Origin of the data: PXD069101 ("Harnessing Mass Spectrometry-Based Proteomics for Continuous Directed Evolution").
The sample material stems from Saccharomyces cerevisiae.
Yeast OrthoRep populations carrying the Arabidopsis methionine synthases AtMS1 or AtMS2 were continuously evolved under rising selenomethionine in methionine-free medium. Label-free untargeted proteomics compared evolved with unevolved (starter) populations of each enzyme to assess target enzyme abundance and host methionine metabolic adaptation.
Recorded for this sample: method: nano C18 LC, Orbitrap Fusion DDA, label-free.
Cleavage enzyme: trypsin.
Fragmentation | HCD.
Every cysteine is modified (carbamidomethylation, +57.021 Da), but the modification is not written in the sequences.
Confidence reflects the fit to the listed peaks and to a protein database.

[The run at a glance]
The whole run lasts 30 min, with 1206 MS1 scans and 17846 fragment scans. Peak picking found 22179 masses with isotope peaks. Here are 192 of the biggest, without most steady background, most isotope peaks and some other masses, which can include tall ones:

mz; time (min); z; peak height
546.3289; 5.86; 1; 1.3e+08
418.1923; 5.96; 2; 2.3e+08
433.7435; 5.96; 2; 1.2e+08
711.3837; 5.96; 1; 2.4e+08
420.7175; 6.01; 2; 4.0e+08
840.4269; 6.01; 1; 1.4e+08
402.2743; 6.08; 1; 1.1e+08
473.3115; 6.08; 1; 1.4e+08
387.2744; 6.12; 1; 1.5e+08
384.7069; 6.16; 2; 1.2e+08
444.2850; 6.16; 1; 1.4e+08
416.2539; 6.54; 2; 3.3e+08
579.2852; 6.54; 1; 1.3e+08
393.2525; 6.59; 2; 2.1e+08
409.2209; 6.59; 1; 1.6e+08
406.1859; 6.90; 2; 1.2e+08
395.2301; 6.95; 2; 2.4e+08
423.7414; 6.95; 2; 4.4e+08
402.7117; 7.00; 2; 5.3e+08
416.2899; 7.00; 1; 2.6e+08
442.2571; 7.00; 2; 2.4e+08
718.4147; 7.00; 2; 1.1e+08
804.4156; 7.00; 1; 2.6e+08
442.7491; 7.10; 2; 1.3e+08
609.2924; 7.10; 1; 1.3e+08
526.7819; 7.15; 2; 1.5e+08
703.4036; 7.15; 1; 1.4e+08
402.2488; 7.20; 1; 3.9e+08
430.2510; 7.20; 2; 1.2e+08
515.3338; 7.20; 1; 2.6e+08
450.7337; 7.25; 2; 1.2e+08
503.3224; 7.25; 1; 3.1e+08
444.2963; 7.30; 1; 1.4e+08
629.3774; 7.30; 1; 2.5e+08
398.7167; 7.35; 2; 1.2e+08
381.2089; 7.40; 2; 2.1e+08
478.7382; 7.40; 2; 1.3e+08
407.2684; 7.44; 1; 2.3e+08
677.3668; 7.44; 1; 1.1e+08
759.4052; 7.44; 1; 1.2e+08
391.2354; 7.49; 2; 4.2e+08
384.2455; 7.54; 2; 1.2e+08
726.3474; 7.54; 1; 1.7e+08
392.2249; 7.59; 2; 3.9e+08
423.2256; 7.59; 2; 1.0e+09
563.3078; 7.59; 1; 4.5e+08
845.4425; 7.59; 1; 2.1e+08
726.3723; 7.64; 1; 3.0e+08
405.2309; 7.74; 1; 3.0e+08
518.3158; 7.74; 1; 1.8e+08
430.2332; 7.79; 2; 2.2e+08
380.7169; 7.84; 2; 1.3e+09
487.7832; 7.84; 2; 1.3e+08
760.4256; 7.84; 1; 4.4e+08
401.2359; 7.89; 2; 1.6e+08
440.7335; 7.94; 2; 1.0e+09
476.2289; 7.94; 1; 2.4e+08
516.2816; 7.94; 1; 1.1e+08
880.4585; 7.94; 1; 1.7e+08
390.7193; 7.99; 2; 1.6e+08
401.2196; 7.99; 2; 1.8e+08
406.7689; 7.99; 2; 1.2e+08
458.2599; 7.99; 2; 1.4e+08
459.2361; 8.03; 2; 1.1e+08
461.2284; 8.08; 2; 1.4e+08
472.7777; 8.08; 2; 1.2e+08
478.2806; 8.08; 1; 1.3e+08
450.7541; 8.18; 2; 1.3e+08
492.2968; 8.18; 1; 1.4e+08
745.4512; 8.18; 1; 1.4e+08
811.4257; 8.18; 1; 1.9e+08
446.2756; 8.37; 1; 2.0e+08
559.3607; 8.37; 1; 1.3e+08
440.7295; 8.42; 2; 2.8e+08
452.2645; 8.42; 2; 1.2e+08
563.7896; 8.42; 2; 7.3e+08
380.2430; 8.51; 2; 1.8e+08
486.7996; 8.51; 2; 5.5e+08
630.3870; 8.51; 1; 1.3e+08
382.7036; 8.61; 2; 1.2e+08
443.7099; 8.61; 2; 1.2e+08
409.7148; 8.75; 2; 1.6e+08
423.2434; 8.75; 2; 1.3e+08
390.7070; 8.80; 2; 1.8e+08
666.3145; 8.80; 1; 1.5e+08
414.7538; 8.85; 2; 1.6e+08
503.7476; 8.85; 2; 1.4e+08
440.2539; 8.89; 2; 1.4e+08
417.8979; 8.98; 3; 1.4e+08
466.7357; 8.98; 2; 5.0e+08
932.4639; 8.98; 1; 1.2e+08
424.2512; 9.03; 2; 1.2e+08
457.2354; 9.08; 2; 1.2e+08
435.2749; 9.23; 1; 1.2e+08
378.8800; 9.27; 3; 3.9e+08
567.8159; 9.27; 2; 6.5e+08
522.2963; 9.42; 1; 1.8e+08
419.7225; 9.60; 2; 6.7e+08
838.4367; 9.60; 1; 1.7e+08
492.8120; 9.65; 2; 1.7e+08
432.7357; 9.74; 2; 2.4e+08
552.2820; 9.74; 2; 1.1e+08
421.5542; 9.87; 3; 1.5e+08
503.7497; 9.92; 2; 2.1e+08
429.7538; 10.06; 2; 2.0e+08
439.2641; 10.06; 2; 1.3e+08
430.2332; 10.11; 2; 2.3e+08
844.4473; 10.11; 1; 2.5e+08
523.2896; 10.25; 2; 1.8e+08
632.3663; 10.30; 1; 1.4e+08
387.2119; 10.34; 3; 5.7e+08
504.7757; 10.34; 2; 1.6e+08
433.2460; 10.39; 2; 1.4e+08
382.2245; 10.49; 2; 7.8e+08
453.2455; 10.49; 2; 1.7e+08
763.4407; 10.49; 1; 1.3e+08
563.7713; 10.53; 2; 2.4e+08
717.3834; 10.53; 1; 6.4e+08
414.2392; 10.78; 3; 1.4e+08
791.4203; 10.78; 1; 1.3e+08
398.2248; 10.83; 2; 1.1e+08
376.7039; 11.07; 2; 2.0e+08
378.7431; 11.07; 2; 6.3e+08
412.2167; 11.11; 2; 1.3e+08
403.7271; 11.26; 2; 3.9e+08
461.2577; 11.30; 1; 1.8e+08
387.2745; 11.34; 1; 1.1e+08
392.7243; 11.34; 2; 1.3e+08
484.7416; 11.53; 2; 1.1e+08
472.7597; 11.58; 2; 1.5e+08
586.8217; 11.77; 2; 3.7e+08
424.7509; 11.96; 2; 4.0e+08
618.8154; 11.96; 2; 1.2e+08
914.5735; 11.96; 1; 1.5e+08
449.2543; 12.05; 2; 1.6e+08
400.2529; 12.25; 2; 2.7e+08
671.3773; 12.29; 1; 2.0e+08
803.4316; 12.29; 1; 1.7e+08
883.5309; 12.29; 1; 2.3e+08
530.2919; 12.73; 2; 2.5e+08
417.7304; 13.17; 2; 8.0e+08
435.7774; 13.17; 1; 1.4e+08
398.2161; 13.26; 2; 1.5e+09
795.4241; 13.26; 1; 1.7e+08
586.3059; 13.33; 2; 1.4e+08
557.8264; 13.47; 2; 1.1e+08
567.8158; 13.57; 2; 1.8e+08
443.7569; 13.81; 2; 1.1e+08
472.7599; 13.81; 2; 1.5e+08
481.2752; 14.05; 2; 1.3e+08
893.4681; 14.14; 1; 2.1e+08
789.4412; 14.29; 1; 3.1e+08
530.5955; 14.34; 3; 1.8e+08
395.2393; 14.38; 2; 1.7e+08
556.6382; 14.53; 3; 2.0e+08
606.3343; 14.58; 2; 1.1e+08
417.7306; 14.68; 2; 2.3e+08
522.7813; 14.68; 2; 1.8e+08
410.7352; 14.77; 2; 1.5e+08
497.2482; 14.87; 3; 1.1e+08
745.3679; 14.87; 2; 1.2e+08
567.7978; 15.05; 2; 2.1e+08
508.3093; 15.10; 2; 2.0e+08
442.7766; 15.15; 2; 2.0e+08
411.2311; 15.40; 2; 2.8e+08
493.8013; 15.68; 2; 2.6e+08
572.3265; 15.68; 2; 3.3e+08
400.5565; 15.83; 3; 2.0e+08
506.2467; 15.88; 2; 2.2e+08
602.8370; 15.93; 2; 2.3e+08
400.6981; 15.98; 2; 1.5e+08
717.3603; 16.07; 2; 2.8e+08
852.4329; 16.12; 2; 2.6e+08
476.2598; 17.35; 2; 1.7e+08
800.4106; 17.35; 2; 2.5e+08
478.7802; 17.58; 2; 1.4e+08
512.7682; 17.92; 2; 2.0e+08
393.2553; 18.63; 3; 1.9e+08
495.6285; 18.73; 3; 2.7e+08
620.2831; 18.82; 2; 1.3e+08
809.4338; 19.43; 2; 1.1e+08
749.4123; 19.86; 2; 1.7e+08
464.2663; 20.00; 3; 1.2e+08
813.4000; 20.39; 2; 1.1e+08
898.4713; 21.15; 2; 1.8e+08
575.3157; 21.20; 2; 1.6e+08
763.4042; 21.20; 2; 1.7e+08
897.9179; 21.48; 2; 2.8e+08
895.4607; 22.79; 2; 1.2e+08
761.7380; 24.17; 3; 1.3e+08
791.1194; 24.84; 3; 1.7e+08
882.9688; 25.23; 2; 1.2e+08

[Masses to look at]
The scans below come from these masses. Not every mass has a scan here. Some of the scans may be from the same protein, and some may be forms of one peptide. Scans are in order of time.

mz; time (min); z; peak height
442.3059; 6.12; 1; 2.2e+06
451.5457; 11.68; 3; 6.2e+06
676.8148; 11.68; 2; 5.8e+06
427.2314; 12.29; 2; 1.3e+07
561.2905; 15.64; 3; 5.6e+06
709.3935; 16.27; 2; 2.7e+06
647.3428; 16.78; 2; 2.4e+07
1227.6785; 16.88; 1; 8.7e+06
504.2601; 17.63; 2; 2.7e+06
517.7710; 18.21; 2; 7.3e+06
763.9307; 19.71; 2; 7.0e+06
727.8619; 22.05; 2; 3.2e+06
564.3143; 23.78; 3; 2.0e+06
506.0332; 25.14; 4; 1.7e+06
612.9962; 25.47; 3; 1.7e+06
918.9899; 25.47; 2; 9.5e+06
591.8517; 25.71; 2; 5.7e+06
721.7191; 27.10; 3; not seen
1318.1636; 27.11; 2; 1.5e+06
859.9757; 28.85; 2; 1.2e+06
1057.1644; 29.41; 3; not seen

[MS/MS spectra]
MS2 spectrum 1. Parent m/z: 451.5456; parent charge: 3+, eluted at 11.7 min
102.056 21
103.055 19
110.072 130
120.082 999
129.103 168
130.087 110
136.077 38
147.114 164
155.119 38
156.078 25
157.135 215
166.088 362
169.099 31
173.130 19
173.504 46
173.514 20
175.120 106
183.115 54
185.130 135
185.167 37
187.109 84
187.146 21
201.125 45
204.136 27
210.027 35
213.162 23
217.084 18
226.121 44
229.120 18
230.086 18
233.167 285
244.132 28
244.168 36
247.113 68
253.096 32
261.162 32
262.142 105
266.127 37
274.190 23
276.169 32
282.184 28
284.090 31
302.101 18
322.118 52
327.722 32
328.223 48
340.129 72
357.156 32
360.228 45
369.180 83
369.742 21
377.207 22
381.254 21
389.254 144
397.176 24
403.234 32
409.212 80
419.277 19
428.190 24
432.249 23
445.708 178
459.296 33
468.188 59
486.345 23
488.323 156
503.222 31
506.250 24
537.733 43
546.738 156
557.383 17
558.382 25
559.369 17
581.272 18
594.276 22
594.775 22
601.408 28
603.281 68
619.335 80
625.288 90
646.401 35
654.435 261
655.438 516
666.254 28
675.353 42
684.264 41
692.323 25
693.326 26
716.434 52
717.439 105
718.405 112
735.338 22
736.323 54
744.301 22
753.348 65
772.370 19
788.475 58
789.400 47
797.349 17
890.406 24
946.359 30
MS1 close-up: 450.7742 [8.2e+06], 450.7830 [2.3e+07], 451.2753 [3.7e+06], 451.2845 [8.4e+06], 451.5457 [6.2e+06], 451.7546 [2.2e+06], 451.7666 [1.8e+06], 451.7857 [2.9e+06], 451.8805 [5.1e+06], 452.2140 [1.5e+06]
Rank 1: FLSDHQSEFDK [99%]
Fragment annotation:
ion	m/z
y1	147.114
y2	262.142
y3	409.212
y5	625.288
y6	753.348
y7	890.406
y7++	445.708
y8++	503.222
y9++	546.738
y10++	603.281
b2	261.162
y1-H2O	129.103
y1-NH3	130.087
y2-H2O	244.132
y6-H2O	735.338
y6-NH3	736.323
y10-H2O++	594.276
b9-NH3++	537.733
a2	233.167
internal SDH-H2O	322.118
internal SDH	340.129
internal SDHQ	468.188
E immonium	102.056
H immonium	110.072
F immonium	120.082
y10-H2O++ M+1	594.775

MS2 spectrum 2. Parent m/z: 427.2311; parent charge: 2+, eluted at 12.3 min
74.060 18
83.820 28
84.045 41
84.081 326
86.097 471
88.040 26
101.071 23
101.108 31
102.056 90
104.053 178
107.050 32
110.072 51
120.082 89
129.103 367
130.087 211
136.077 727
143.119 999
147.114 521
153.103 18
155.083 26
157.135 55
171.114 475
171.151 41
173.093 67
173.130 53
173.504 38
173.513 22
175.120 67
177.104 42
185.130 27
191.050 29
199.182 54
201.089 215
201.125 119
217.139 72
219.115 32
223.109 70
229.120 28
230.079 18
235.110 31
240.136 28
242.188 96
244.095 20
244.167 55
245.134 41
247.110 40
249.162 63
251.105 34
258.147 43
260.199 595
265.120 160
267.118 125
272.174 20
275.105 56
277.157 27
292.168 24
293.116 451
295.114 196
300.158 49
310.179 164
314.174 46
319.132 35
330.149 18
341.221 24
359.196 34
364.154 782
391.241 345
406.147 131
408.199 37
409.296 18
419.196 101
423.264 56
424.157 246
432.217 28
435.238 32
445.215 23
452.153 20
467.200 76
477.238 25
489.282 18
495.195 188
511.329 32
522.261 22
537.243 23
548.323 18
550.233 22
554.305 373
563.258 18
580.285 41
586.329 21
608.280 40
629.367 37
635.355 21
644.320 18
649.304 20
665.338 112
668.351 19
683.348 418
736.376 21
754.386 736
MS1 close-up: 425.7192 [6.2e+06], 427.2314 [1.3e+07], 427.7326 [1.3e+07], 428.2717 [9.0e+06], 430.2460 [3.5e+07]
Rank 1: VAEYMLK [99%]
Fragment annotation:
ion	m/z
y1	147.114
y2	260.199
y3	391.241
y4	554.305
y5	683.348
y6	754.386
b2	171.114
b3	300.158
y1-H2O	129.103
y1-NH3	130.087
y2-H2O	242.188
y5-H2O	665.338
y6-H2O	736.376
b2-H2O	153.103
b4-H2O	445.215
a2	143.119
internal AE-CO	173.093
internal AE	201.089
internal ML-CO	217.139
internal ML	245.134
internal EY-CO	265.120
internal YM-CO	267.118
internal EY-H2O	275.105
internal EY	293.116
internal YM	295.114
internal AEY	364.154
internal EYM-H2O	406.147
internal YML	408.199
internal EYM	424.157
internal AEYM	495.195
internal EYML	537.243
E-H2O immonium	84.045
K-NH3 immonium	84.081
L/I immonium	86.097
K immonium	101.108
E immonium	102.056
M immonium	104.053
Y immonium	136.077

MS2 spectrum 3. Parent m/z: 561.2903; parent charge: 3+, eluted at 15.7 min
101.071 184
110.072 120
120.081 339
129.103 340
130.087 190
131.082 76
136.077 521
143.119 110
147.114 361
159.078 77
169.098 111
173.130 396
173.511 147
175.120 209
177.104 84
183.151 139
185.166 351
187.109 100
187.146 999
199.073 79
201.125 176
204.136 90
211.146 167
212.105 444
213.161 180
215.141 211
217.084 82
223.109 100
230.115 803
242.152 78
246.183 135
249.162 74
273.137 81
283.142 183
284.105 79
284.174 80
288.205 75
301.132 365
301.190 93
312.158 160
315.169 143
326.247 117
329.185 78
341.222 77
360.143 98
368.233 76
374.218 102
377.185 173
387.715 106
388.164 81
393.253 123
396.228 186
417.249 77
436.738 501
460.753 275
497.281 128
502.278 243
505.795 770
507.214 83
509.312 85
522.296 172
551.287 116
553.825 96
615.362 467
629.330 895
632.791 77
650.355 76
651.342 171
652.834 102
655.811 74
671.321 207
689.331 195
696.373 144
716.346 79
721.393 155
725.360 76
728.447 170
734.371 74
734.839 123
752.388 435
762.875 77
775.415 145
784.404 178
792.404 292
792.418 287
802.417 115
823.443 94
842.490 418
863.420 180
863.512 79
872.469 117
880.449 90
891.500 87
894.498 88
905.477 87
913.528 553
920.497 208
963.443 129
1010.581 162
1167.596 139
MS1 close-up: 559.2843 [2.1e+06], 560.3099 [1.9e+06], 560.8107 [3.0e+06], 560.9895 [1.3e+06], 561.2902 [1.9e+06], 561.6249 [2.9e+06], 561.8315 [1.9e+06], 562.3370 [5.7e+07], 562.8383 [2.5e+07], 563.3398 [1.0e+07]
Rank 1: TIYHSSLQTEEFVK [99%]
Fragment annotation:
ion	m/z
y1	147.114
y2	246.183
y3	393.253
y4	522.296
y5	651.342
y6	752.388
y7	880.449
y10	1167.596
y11++	652.834
y12++	734.371
b2	215.141
b6	689.331
b7	802.417
y1-H2O	129.103
y1-NH3	130.087
y7-NH3	863.420
y12-H2O++	725.360
b6-H2O	671.321
b7-H2O	784.404
a2	187.146
internal SLQ	329.185
internal TEE	360.143
internal YHS	388.164
internal TEEF	507.214
Q immonium	101.071
H immonium	110.072
F immonium	120.081
Y immonium	136.077

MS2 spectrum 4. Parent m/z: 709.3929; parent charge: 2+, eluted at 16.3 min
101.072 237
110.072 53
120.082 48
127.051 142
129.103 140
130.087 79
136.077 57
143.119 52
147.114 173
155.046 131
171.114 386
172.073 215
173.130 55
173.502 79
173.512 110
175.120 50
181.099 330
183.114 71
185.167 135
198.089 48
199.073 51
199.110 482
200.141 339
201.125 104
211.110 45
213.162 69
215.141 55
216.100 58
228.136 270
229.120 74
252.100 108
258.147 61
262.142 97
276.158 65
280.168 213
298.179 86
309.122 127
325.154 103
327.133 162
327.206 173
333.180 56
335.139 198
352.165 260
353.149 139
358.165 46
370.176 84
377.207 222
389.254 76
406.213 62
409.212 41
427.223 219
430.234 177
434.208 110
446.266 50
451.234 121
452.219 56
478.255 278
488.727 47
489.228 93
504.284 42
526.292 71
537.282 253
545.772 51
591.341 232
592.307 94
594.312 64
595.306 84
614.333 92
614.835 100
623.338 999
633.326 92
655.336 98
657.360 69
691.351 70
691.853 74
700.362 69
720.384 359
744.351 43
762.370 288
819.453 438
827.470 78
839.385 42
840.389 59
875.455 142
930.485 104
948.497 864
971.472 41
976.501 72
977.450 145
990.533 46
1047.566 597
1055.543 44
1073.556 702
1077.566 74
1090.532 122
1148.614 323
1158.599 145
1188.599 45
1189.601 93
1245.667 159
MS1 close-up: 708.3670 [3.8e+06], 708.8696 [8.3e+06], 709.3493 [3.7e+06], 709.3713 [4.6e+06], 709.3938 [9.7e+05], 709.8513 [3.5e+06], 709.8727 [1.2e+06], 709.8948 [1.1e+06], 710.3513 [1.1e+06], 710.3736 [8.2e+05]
Rank 1: IVQSYAVNLPEGK [85%]
Fragment annotation:
ion	m/z
y1	147.114
y3	333.180
y4	430.234
y6	657.360
y8	827.470
y9	990.533
y10	1077.566
b2	213.162
y1-H2O	129.103
y1-NH3	130.087
y5-NH3	526.292
y11-NH3	1188.599
y11-H2O++	594.312
a2	185.167
Q immonium	101.072
Y immonium	136.077

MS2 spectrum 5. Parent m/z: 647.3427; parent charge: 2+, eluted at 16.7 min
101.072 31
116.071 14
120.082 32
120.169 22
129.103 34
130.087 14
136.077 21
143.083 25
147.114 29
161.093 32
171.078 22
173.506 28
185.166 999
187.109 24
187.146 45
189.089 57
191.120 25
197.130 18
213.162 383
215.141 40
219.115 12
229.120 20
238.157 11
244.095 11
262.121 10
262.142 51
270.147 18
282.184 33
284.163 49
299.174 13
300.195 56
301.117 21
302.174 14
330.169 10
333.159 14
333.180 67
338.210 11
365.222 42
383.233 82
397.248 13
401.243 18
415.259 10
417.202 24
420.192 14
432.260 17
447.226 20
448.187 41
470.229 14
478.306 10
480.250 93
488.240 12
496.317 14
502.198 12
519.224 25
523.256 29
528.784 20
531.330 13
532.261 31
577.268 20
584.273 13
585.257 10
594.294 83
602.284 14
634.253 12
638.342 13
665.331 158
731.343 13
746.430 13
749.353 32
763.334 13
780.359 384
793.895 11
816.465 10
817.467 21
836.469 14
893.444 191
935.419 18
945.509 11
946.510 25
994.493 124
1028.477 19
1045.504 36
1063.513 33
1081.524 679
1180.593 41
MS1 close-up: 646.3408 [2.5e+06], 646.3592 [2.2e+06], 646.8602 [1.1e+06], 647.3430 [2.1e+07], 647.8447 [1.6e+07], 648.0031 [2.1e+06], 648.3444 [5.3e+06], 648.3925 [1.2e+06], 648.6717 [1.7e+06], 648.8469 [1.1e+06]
Rank 1: LVSTIDANFADK [99%]
Fragment annotation:
ion	m/z
y1	147.114
y2	262.142
y3	333.180
y4	480.250
y5	594.294
y6	665.331
y7	780.359
y8	893.444
y8++	447.226
y9	994.493
y10	1081.524
y11	1180.593
b2	213.162
b3	300.195
b4	401.243
y1-H2O	129.103
y1-NH3	130.087
y5-NH3	577.268
y7-NH3	763.334
y10-H2O	1063.513
y10-H2O++	532.261
b3-H2O	282.184
b4-H2O	383.233
b5-H2O	496.317
a2	185.166
precursor-H2O++	638.342
internal ST-CO	161.093
internal ST-H2O	171.078
internal VS	187.109
internal TI-CO	187.146
internal ST	189.089
internal FA-CO	191.120
internal TI-H2O	197.130
internal TI	215.141
internal FA	219.115
internal ID	229.120
internal NF	262.121
internal STI-H2O	284.163
internal DAN	301.117
internal STI	302.174
internal TID	330.169
internal ANF	333.159
internal STID	417.202
internal DANF	448.187
F immonium	120.082

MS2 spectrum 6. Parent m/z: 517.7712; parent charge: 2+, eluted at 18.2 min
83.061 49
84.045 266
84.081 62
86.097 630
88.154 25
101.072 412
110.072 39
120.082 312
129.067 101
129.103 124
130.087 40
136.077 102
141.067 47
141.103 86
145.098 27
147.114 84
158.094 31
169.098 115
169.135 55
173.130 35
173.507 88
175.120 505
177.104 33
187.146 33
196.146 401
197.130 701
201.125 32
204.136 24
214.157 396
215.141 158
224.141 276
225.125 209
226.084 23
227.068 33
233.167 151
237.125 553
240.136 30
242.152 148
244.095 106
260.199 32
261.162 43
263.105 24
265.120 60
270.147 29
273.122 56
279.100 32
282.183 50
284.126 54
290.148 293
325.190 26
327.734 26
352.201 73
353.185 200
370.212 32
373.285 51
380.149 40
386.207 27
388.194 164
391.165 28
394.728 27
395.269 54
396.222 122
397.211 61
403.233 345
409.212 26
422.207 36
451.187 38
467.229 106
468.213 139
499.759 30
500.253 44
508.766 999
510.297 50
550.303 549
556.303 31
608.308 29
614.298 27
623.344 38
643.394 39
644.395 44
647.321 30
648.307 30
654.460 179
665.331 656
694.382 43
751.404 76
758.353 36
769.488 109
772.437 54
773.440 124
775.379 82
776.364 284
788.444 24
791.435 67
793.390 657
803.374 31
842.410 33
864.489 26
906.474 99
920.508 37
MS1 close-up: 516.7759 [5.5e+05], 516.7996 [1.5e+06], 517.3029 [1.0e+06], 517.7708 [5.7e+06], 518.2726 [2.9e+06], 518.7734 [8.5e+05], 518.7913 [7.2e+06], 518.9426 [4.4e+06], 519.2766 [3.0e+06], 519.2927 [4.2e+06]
Rank 1: QLQDFLDR [99%]
Fragment annotation:
ion	m/z
y1	175.120
y2	290.148
y3	403.233
y4	550.303
y5	665.331
y6	793.390
y7	906.474
b2	242.152
b3	370.212
y1-NH3	158.094
y2-NH3	273.122
y3-NH3	386.207
y5-H2O	647.321
y5-NH3	648.307
y6-H2O	775.379
y6-NH3	776.364
y6-H2O++	388.194
b2-H2O	224.141
b2-NH3	225.125
b3-H2O	352.201
b3-NH3	353.185
b4-H2O	467.229
b4-NH3	468.213
b5-H2O	614.298
b7-H2O	842.410
a1	101.072
a2	214.157
precursor-H2O++	508.766
internal FL-CO	233.167
internal QD	244.095
internal FL	261.162
internal DF	263.105
internal QDF	391.165
Q-NH3 immonium	84.045
L/I immonium	86.097
F immonium	120.082

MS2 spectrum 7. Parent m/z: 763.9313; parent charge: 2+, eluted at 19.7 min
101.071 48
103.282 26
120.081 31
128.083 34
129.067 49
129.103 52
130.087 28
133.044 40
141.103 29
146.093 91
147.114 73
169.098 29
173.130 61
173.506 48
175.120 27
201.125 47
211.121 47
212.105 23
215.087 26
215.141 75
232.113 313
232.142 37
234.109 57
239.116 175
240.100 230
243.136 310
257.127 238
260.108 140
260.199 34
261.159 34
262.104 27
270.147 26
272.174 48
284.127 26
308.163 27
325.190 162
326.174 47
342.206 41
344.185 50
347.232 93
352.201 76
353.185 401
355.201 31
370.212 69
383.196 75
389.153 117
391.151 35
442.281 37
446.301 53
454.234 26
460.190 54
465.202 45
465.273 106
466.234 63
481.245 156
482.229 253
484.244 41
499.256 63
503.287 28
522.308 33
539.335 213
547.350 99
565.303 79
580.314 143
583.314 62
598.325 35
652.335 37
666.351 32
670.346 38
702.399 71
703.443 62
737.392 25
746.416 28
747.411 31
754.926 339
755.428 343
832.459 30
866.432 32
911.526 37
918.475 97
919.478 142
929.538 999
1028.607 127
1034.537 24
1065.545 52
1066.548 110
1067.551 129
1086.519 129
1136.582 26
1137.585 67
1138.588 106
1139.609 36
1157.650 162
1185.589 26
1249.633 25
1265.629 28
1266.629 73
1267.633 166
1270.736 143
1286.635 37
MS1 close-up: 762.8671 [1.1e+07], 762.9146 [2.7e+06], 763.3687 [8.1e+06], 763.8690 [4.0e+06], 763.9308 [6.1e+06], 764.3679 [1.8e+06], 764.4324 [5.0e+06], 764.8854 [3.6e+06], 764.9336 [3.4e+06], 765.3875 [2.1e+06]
Rank 1: QQLELERRQQAK [90%]
Fragment annotation:
ion	m/z
y1	147.114
y8	1028.607
y9	1157.650
y10	1270.736
b2	257.127
b3	370.212
b4	499.256
y1-H2O	129.103
y1-NH3	130.087
y2-NH3	201.125
b2-H2O	239.116
b2-NH3	240.100
b3-H2O	352.201
b3-NH3	353.185
b4-H2O	481.245
b4-NH3	482.229
a1	101.071
precursor-H2O++	754.926
precursor-H2O++ M+1	755.428
Probably co-isolated: LETVGYEAYLENK/2 at m/z 764.89, with b2 243.136, y2 261.159, b3 344.185, y4 503.287, y5 666.351, y6 737.392, y7 866.432, y9 1086.519, y10 1185.589, y11 1286.635

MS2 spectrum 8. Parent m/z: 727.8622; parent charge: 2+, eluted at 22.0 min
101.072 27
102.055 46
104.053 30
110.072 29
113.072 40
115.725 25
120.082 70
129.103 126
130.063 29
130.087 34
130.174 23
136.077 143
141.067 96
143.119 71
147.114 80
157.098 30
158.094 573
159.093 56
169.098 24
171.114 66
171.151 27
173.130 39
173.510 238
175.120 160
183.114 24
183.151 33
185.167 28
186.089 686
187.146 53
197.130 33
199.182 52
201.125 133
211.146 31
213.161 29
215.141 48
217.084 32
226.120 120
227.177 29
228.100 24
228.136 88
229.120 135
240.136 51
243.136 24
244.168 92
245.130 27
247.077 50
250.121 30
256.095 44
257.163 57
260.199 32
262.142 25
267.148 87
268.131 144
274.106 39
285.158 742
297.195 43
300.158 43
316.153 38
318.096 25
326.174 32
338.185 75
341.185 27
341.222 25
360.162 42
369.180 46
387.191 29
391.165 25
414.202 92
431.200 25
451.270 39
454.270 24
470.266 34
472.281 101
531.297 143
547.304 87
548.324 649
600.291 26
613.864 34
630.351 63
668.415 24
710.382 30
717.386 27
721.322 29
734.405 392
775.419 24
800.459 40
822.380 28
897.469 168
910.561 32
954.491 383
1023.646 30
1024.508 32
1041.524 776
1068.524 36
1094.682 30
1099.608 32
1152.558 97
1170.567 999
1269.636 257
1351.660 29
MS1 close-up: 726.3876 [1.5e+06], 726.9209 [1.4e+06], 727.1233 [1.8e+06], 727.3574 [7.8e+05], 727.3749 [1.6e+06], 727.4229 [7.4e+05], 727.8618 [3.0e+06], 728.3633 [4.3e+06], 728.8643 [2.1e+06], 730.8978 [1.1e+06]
Rank 1: NAVESGYWPLYR [99%]
Fragment annotation:
ion	m/z
y1	175.120
y2	338.185
y3	451.270
y4	548.324
y5	734.405
y6	897.469
y7	954.491
y8	1041.524
y9	1170.567
y10	1269.636
b2	186.089
b3	285.158
b4	414.202
b7	721.322
y4-NH3	531.297
y9-H2O	1152.558
b3-H2O	267.148
b3-NH3	268.131
a2	158.094
a3	257.163
internal AV-CO	143.119
internal AV	171.114
internal PL-CO	183.151
internal VE-CO	201.125
internal PL	211.146
internal ES	217.084
internal VE	229.120
internal ESG-H2O	256.095
internal ESG	274.106
internal AVE	300.158
internal VES	316.153
internal AVES	387.191
E immonium	102.055
Y immonium	136.077
W immonium	159.093

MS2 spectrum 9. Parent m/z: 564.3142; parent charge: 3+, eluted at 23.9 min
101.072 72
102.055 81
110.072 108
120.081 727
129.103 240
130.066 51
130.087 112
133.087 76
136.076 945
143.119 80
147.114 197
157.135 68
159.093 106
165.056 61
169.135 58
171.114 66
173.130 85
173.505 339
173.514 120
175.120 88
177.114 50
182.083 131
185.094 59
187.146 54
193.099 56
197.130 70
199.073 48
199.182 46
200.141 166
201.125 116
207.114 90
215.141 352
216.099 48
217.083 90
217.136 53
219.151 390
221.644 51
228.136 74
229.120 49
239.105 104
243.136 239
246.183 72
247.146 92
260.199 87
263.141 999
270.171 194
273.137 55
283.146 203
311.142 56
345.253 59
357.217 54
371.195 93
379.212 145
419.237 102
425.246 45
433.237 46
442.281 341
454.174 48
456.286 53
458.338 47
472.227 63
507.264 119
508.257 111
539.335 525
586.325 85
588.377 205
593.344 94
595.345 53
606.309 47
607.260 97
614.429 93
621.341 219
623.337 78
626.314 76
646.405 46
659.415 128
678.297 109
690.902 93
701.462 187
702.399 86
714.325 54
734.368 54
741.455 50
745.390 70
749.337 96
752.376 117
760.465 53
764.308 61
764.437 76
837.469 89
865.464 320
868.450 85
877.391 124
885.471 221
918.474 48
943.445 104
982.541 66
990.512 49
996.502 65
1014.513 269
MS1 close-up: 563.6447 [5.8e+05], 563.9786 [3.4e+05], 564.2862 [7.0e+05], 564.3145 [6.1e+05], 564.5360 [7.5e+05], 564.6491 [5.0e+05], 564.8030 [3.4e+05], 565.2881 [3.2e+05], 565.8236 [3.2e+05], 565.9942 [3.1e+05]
Rank 1: YFGGHSDLLSGVLVVK [99%]
Fragment annotation:
ion	m/z
y1	147.114
y2	246.183
y3	345.253
y3++	173.130
y4	458.338
y6	614.429
y7	701.462
y14++	690.902
y15++	764.437
b2	311.142
b7	764.308
b8	877.391
y1-H2O	129.103
y1-NH3	130.087
a2	283.146
internal LSGV	357.217
H immonium	110.072
F immonium	120.081
Y immonium	136.076

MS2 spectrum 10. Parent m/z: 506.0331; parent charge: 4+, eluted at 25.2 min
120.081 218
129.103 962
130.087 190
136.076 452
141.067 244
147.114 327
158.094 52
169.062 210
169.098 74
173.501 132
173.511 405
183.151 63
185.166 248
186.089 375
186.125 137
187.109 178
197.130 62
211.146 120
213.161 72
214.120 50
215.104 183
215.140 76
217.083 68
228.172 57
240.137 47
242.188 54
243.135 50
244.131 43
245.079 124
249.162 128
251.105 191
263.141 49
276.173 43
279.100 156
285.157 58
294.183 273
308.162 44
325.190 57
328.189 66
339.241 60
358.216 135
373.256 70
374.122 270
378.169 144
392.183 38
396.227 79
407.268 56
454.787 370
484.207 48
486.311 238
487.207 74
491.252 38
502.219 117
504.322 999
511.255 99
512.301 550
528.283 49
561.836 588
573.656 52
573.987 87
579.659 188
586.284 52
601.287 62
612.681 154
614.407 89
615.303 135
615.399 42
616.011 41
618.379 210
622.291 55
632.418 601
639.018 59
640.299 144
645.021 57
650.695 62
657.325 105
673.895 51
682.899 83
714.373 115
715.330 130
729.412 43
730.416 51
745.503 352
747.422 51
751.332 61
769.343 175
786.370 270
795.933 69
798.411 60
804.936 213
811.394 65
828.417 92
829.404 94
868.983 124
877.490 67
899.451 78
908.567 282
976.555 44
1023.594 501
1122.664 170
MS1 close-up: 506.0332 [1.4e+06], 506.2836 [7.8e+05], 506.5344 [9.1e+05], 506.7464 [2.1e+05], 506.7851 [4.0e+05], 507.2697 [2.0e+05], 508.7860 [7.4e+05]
Rank 1: ANVKDEEIVDYIKPLFK [99%]
Fragment annotation:
ion	m/z
y1	147.114
y2	294.183
y3	407.268
y4	504.322
y5	632.418
y6	745.503
y6++	373.256
y7	908.567
y7++	454.787
y8	1023.594
y8++	512.301
y9	1122.664
y9++	561.836
y10++	618.379
y11++	682.899
y12++	747.422
y13++	804.936
y14++	868.983
y14+++	579.659
y15+++	612.681
y16+++	650.695
b2	186.089
b3	285.157
b5	528.283
b6	657.325
b7	786.370
b8	899.451
y1-H2O	129.103
y1-NH3	130.087
y2-H2O	276.173
y4-H2O	486.311
y11-H2O++	673.895
y13-H2O++	795.933
b2-NH3	169.062
b4-NH3	396.227
b5-NH3	511.255
b6-NH3	640.299
b7-NH3	769.343
b9-NH3++	491.252
a2	158.094
internal PL-CO	183.151
internal IV-CO	185.166
internal NV-CO	186.125
internal VD-CO	187.109
internal PL	211.146
internal IV	213.161
internal NV	214.120
internal VD	215.104
internal EI-CO	215.140
internal DE-CO	217.083
internal VK	228.172
internal IK	242.188
internal EI	243.135
internal KD	244.131
internal DE	245.079
internal DY-CO	251.105
internal DY	279.100
internal IVD	328.189
internal IKP	339.241
internal PLF	358.216
internal DEE	374.122
internal VDY	378.169
internal DYI	392.183
internal DEEI	487.207
internal KDEE	502.219
F immonium	120.081
Y immonium	136.076

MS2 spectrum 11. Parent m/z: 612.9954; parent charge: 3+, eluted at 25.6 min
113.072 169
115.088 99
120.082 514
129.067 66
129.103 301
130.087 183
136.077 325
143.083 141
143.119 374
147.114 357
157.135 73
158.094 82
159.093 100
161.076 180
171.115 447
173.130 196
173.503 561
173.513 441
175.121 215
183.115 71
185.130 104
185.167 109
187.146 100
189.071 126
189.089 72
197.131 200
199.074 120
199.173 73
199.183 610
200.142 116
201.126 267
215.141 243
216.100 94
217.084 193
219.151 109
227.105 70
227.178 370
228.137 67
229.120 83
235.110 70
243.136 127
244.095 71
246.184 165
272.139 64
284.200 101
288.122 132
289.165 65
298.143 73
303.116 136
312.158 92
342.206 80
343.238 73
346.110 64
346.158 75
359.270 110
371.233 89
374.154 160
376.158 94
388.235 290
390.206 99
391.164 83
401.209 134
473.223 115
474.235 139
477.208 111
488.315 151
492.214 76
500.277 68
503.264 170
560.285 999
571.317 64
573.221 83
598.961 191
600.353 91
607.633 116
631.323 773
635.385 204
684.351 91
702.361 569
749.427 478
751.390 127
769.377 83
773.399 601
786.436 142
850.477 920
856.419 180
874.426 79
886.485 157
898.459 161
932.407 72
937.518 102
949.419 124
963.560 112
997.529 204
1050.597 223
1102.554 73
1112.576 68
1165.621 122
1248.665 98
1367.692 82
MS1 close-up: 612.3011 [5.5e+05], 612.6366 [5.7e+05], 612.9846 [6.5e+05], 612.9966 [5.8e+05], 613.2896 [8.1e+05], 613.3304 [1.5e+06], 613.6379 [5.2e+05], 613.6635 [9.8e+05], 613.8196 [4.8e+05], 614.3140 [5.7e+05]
Rank 1: VALSEATDSLTNFELVK [99%]
Fragment annotation:
ion	m/z
y1	147.114
y2	246.184
y3	359.270
y4	488.315
y5	635.385
y6	749.427
y7	850.477
y8	963.560
y9	1050.597
y10	1165.621
b2	171.115
b3	284.200
b4	371.233
b5	500.277
b6	571.317
b9	874.426
y1-H2O	129.103
y1-NH3	130.087
y11-H2O	1248.665
b8-H2O	769.377
b9-H2O	856.419
a2	143.119
a4	343.238
internal SEA	288.122
internal ELV	342.206
internal FEL	390.206
internal NFE	391.164
internal ALSE	401.209
internal TNFE	492.214
F immonium	120.082

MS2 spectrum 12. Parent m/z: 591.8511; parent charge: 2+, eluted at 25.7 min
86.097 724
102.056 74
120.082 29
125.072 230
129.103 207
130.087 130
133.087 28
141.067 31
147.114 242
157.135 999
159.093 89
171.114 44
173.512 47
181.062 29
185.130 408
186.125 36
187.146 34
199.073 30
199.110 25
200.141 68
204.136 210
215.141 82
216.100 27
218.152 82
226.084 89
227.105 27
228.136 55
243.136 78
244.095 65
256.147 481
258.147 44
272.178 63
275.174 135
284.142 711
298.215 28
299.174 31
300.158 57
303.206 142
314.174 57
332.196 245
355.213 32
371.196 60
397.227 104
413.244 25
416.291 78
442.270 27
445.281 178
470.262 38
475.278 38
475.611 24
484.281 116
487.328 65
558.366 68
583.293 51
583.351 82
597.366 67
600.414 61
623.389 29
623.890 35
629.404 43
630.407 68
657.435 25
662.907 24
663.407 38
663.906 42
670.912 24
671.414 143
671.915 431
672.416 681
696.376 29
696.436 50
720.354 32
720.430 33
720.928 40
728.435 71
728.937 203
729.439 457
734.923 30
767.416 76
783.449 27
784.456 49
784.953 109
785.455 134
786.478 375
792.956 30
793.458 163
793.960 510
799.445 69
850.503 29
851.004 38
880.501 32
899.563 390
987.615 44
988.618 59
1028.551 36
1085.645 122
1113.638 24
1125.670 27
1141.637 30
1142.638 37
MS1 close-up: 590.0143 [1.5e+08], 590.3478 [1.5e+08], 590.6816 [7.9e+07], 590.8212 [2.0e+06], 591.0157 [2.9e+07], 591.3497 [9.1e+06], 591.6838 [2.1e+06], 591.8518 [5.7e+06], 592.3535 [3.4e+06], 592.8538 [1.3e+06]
Rank 1: PWLGELALVGK [99%]
Fragment annotation:
ion	m/z
y1	147.114
y2	204.136
y3	303.206
y4	416.291
y5	487.328
y6	600.414
y8	786.478
y9	899.563
y10	1085.645
b2	284.142
b3	397.227
b5	583.293
b6	696.376
b7	767.416
b8	880.501
y1-H2O	129.103
y1-NH3	130.087
y2-H2O	186.125
a2	256.147
internal LAL	298.215
internal LGE	300.158
internal ELA	314.174
internal GELA	371.196
internal LGEL	413.244
L/I immonium	86.097
E immonium	102.056
W immonium	159.093

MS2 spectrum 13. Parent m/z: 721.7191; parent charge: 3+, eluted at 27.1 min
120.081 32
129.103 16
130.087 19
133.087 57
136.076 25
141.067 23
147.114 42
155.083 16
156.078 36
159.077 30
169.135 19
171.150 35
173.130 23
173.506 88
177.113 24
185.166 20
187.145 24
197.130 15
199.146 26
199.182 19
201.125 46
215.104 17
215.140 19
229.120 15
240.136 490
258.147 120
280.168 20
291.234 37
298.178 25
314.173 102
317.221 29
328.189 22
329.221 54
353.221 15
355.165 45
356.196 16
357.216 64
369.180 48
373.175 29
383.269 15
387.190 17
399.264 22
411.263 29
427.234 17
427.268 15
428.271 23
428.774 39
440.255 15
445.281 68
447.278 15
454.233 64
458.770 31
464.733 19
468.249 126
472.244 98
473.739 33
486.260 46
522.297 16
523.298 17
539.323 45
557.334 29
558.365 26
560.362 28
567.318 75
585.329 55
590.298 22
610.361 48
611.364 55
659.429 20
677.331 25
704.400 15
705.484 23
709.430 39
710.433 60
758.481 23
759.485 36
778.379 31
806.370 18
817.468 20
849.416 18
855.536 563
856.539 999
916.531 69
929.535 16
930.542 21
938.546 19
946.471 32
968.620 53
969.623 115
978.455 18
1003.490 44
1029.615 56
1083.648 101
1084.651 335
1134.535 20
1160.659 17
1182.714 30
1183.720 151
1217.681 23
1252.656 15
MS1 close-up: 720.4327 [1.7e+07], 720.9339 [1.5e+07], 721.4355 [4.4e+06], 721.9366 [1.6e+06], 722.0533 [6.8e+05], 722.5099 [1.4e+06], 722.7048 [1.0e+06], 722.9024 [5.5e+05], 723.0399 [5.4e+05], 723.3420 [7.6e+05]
Rank 1: VPIHIVQELMGPATSYASIH [90%]
Fragment annotation:
ion	m/z
y1	156.078
y3	356.196
y4	427.234
y5	590.298
y6	677.331
y7	778.379
y8	849.416
y9	946.471
y9++	473.739
y10	1003.490
y11	1134.535
b2	197.130
b4	447.278
b5	560.362
b6	659.429
b8	916.531
b8++	458.770
b9	1029.615
b10	1160.659
b11	1217.681
y9-H2O++	464.733
a2	169.135
Y immonium	136.076

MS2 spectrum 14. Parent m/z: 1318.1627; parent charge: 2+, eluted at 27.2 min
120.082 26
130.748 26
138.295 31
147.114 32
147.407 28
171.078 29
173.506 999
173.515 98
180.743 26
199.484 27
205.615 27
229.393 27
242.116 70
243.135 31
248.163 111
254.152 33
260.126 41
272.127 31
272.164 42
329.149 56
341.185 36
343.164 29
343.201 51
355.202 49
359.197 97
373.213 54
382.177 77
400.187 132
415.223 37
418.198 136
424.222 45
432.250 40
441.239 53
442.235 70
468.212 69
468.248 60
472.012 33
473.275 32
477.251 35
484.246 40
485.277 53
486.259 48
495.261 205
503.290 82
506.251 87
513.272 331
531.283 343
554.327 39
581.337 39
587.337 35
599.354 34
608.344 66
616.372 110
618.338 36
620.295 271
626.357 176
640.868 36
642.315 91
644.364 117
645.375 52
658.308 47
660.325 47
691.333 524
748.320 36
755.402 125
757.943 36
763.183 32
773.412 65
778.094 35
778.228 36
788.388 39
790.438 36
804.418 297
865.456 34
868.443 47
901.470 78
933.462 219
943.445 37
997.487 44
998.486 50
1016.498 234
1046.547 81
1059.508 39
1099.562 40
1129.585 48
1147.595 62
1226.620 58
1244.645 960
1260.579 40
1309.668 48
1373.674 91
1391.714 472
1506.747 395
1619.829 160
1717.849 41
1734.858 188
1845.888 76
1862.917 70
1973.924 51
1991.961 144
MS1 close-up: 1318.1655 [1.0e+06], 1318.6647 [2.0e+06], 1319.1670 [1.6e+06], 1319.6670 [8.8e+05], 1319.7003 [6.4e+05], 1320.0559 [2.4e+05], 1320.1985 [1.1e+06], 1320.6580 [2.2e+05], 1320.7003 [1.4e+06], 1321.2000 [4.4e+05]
Rank 1: IGTSTAIEQDIDFPTLEIANEETK [99%]
Fragment annotation:
ion	m/z
y1	147.114
y2	248.163
y4	506.251
y5	620.295
y6	691.333
y7	804.418
y8	933.462
y9	1046.547
y10	1147.595
y11	1244.645
y12	1391.714
y13	1506.747
y14	1619.829
y15	1734.858
y16	1862.917
y17	1991.961
b3	272.164
b4	359.197
b6	531.283
b7	644.364
b8	773.412
b9	901.470
b10	1016.498
b11	1129.585
y16-NH3	1845.888
b3-H2O	254.152
b4-H2O	341.185
b5-H2O	442.235
b6-H2O	513.272
b7-H2O	626.357
b8-H2O	755.402
b10-H2O	998.486
b13-H2O	1373.674
a6	503.290
a7	616.372
internal STA-H2O	242.116
internal IE	243.135
internal STA	260.126
internal STAI	373.213
internal TAIE	415.223
internal PTLE	441.239
internal PTLEI	554.327
F immonium	120.082

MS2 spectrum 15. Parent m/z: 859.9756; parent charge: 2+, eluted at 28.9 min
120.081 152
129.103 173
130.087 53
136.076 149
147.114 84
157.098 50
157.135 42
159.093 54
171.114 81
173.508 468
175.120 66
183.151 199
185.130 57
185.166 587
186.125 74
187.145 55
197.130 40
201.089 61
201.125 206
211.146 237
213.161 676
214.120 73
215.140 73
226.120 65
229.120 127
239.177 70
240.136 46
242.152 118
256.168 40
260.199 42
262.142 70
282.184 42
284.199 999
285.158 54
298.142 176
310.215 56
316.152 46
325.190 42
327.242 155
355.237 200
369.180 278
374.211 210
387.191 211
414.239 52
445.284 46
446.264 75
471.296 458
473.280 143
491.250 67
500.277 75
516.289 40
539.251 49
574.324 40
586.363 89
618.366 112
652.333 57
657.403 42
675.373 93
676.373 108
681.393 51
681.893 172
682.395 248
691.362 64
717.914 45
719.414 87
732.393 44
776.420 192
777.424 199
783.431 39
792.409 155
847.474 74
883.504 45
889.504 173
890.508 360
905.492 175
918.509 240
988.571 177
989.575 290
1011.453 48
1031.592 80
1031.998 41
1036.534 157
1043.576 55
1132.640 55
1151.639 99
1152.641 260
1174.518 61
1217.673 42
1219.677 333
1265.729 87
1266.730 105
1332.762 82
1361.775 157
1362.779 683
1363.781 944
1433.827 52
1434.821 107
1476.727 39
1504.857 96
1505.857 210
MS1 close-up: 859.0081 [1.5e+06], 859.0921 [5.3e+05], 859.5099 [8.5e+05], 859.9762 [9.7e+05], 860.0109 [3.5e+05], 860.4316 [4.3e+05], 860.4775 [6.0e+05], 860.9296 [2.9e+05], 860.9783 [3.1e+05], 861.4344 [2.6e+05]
Rank 1: DISAISTLAQTFPNLK [99%]
Fragment annotation:
ion	m/z
y1	147.114
y2	260.199
y4	471.296
y5	618.366
y6	719.414
y7	847.474
y8	918.509
y9	1031.592
y10	1132.640
y11	1219.677
y12	1332.762
b2	229.120
b3	316.152
b4	387.191
b5	500.277
y1-H2O	129.103
y1-NH3	130.087
b3-H2O	298.142
b4-H2O	369.180
b8-H2O	783.431
a2	201.125
internal PNL	325.190
internal TLAQ	414.239
F immonium	120.081

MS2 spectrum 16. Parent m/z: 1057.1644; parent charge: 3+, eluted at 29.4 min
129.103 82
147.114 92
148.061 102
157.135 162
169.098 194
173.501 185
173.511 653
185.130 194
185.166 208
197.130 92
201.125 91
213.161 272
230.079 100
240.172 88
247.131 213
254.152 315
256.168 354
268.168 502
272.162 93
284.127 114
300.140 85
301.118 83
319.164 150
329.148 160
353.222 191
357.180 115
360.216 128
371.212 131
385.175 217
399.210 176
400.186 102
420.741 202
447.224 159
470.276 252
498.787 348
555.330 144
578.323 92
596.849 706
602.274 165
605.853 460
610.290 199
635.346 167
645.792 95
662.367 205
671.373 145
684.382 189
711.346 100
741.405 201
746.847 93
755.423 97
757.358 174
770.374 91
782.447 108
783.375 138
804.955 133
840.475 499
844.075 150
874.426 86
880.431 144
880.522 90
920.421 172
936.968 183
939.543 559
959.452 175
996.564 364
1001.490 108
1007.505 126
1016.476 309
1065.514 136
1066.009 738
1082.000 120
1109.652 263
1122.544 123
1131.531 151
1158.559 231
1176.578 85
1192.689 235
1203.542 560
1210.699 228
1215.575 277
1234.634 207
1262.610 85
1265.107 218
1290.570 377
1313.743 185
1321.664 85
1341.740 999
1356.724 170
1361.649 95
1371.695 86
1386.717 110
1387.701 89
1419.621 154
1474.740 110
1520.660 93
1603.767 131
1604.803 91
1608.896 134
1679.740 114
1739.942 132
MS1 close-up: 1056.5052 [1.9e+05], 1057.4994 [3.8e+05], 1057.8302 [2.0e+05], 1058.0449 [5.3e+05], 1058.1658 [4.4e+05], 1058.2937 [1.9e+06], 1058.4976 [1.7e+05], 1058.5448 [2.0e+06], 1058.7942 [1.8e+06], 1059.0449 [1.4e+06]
Rank 1: ALALGSSTVMMGGMLAGTTESPGEYFYQDGK [90%]
Fragment annotation:
ion	m/z
y1	147.114
y3	319.164
y4	447.224
y5	610.290
y6	757.358
y7	920.421
y10	1203.542
y10++	602.274
y11	1290.570
y11++	645.792
y12	1419.621
y13	1520.660
b2	185.130
b3	256.168
b13	1176.578
y1-H2O	129.103
b9-H2O	782.447
a2	157.135

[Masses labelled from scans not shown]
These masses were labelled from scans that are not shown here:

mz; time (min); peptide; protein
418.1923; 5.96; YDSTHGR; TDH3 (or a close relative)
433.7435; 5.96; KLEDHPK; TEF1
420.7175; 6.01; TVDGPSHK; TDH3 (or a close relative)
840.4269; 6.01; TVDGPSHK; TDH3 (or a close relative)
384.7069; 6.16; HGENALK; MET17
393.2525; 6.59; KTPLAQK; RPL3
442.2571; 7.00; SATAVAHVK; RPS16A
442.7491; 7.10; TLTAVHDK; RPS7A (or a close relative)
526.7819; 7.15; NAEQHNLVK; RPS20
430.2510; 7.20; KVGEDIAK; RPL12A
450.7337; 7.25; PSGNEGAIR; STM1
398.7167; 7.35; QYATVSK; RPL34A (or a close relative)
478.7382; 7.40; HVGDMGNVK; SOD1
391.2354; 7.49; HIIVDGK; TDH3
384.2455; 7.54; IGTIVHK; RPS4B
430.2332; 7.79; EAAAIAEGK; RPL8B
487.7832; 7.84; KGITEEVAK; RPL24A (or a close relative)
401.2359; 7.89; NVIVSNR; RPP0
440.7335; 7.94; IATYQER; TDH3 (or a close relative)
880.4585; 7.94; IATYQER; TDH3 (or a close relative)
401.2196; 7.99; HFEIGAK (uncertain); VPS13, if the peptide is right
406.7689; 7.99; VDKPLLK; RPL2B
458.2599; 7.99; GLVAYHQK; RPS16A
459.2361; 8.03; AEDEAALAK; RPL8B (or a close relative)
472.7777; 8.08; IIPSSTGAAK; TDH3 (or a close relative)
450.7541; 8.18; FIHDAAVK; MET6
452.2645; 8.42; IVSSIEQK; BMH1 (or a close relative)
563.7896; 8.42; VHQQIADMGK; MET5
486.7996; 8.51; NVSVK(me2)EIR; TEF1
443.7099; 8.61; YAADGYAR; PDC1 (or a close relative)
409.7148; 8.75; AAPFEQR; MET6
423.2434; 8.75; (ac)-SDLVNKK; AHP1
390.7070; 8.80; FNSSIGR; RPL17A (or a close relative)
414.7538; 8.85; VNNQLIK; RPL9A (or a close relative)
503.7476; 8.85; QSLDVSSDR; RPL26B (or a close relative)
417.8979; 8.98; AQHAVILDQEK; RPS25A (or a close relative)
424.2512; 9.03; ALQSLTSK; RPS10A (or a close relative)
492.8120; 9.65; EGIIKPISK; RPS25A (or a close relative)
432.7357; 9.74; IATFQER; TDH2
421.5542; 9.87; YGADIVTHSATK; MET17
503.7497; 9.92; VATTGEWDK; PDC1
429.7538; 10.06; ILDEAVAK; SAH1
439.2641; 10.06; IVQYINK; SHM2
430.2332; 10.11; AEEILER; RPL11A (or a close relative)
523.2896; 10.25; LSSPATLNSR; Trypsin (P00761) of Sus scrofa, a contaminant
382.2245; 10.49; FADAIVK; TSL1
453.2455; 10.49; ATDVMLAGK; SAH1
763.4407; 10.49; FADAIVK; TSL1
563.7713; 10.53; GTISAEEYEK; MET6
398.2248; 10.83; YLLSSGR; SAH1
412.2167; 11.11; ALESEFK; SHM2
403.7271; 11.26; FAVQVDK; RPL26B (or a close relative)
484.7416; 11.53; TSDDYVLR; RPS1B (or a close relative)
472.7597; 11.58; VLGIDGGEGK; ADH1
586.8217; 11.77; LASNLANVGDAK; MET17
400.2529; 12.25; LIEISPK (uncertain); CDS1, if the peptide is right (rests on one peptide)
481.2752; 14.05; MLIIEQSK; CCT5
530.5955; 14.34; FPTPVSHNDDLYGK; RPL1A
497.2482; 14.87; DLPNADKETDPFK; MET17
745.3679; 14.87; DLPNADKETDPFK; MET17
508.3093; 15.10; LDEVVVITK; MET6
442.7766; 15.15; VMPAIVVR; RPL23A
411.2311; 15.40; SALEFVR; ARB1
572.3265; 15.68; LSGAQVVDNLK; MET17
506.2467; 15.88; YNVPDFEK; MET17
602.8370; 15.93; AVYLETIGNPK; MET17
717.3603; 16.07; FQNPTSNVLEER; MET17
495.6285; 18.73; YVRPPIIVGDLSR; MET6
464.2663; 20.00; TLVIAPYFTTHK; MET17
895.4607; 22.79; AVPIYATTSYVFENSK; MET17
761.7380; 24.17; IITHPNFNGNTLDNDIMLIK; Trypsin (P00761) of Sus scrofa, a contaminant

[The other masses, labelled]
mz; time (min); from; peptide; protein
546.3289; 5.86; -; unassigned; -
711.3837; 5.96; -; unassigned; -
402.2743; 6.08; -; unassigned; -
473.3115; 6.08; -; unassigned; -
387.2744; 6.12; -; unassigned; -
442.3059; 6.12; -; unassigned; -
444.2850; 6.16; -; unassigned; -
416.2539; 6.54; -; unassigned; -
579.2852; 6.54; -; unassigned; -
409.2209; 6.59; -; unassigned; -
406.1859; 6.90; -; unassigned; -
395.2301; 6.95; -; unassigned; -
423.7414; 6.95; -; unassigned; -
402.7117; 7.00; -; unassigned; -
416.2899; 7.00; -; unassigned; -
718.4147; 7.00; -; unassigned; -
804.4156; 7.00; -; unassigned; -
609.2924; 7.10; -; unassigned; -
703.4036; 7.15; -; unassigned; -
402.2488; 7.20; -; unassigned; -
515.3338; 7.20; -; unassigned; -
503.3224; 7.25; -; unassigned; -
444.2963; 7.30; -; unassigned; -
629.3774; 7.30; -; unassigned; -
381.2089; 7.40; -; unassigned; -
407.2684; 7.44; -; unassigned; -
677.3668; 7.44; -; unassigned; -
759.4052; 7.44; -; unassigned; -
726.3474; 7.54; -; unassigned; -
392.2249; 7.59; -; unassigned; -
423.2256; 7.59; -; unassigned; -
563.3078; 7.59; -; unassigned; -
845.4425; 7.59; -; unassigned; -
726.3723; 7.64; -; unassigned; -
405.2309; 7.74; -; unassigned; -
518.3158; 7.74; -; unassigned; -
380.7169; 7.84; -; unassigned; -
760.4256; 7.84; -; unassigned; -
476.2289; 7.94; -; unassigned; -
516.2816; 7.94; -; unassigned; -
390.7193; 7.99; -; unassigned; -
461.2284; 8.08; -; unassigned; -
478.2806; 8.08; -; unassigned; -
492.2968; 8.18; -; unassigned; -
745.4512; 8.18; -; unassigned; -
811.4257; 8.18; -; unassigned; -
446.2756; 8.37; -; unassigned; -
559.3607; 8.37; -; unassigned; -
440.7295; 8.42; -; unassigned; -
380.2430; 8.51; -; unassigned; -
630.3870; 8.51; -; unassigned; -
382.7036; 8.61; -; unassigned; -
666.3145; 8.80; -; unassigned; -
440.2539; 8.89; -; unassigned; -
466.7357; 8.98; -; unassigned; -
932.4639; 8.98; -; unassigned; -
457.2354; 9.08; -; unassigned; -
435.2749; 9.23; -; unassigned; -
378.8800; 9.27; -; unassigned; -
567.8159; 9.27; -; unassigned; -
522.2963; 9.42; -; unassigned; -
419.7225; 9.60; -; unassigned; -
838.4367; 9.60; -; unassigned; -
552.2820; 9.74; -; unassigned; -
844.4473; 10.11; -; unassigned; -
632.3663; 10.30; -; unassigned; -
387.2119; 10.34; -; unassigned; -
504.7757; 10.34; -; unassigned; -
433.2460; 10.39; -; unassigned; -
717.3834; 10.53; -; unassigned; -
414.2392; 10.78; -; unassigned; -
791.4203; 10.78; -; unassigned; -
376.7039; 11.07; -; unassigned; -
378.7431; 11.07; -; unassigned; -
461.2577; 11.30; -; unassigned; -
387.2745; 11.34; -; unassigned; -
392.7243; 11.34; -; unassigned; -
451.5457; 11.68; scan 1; FLSDHQSEFDK; YHR112C
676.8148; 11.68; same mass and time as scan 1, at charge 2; FLSDHQSEFDK; YHR112C
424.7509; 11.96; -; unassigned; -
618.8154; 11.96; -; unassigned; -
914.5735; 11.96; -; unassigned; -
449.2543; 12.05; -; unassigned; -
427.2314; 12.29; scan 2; VAEYMLK; MET5
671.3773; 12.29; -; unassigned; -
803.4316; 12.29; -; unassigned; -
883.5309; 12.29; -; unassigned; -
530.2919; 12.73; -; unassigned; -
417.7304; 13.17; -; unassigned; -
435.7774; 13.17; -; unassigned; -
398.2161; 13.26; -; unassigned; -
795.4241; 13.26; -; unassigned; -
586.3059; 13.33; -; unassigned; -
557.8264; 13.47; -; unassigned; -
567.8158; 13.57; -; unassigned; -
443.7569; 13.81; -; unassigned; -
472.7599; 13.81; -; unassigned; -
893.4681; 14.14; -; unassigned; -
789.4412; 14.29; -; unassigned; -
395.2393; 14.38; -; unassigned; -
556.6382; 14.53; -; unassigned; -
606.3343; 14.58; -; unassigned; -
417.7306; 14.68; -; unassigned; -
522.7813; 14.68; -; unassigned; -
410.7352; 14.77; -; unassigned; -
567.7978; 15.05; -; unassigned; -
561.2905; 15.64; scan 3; TIYHSSLQTEEFVK; YHR112C
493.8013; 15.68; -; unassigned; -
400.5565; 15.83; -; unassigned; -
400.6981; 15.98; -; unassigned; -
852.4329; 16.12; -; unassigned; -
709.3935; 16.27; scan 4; IVQSYAVNLPEGK; LYS4
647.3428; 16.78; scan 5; LVSTIDANFADK; RPL8B (or a close relative)
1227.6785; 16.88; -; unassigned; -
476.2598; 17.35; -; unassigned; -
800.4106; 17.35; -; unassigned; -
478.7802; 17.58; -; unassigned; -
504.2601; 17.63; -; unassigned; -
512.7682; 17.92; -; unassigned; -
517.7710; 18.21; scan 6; QLQDFLDR; MET5
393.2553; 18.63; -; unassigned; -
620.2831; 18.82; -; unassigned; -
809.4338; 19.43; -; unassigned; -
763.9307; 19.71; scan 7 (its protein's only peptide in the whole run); QQLELERRQQAK; BIK1 (rests on one peptide)
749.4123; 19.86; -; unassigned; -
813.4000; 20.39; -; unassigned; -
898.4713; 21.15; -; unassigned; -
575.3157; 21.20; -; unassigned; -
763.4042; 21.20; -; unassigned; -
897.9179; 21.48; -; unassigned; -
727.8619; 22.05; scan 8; NAVESGYWPLYR; MET5
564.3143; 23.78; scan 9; YFGGHSDLLSGVLVVK; YHR112C
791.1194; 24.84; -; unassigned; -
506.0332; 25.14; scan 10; ANVKDEEIVDYIKPLFK; MET5
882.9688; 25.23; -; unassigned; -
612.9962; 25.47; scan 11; VALSEATDSLTNFELVK; MET5
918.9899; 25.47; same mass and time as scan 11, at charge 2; VALSEATDSLTNFELVK; MET5
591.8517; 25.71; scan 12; PWLGELALVGK; MET5
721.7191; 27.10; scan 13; VPIHIVQELMGPATSYASIH; WTM1
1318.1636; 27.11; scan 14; IGTSTAIEQDIDFPTLEIANEETK; MET5
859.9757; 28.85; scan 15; DISAISTLAQTFPNLK; MEX67
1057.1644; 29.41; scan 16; ALALGSSTVMMGGMLAGTTESPGEYFYQDGK; IMD3 (or a close relative)

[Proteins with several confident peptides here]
- Scans 1, 3 and 9: 3 peptides of Uncharacterized trans-sulfuration enzyme YHR112C (YHR112C, P38716). These scans cover residues 199-214, 265-275 and 279-292 of its 378 residues.
- Scans 2, 6, 8, 10, 11, 12 and 14: 7 peptides of Sulfite reductase [NADPH] subunit beta (MET5, P47169). These scans cover residues 156-196, 589-600, 625-632, 1243-1249, 1352-1362 and 1386-1402 of its 1442 residues.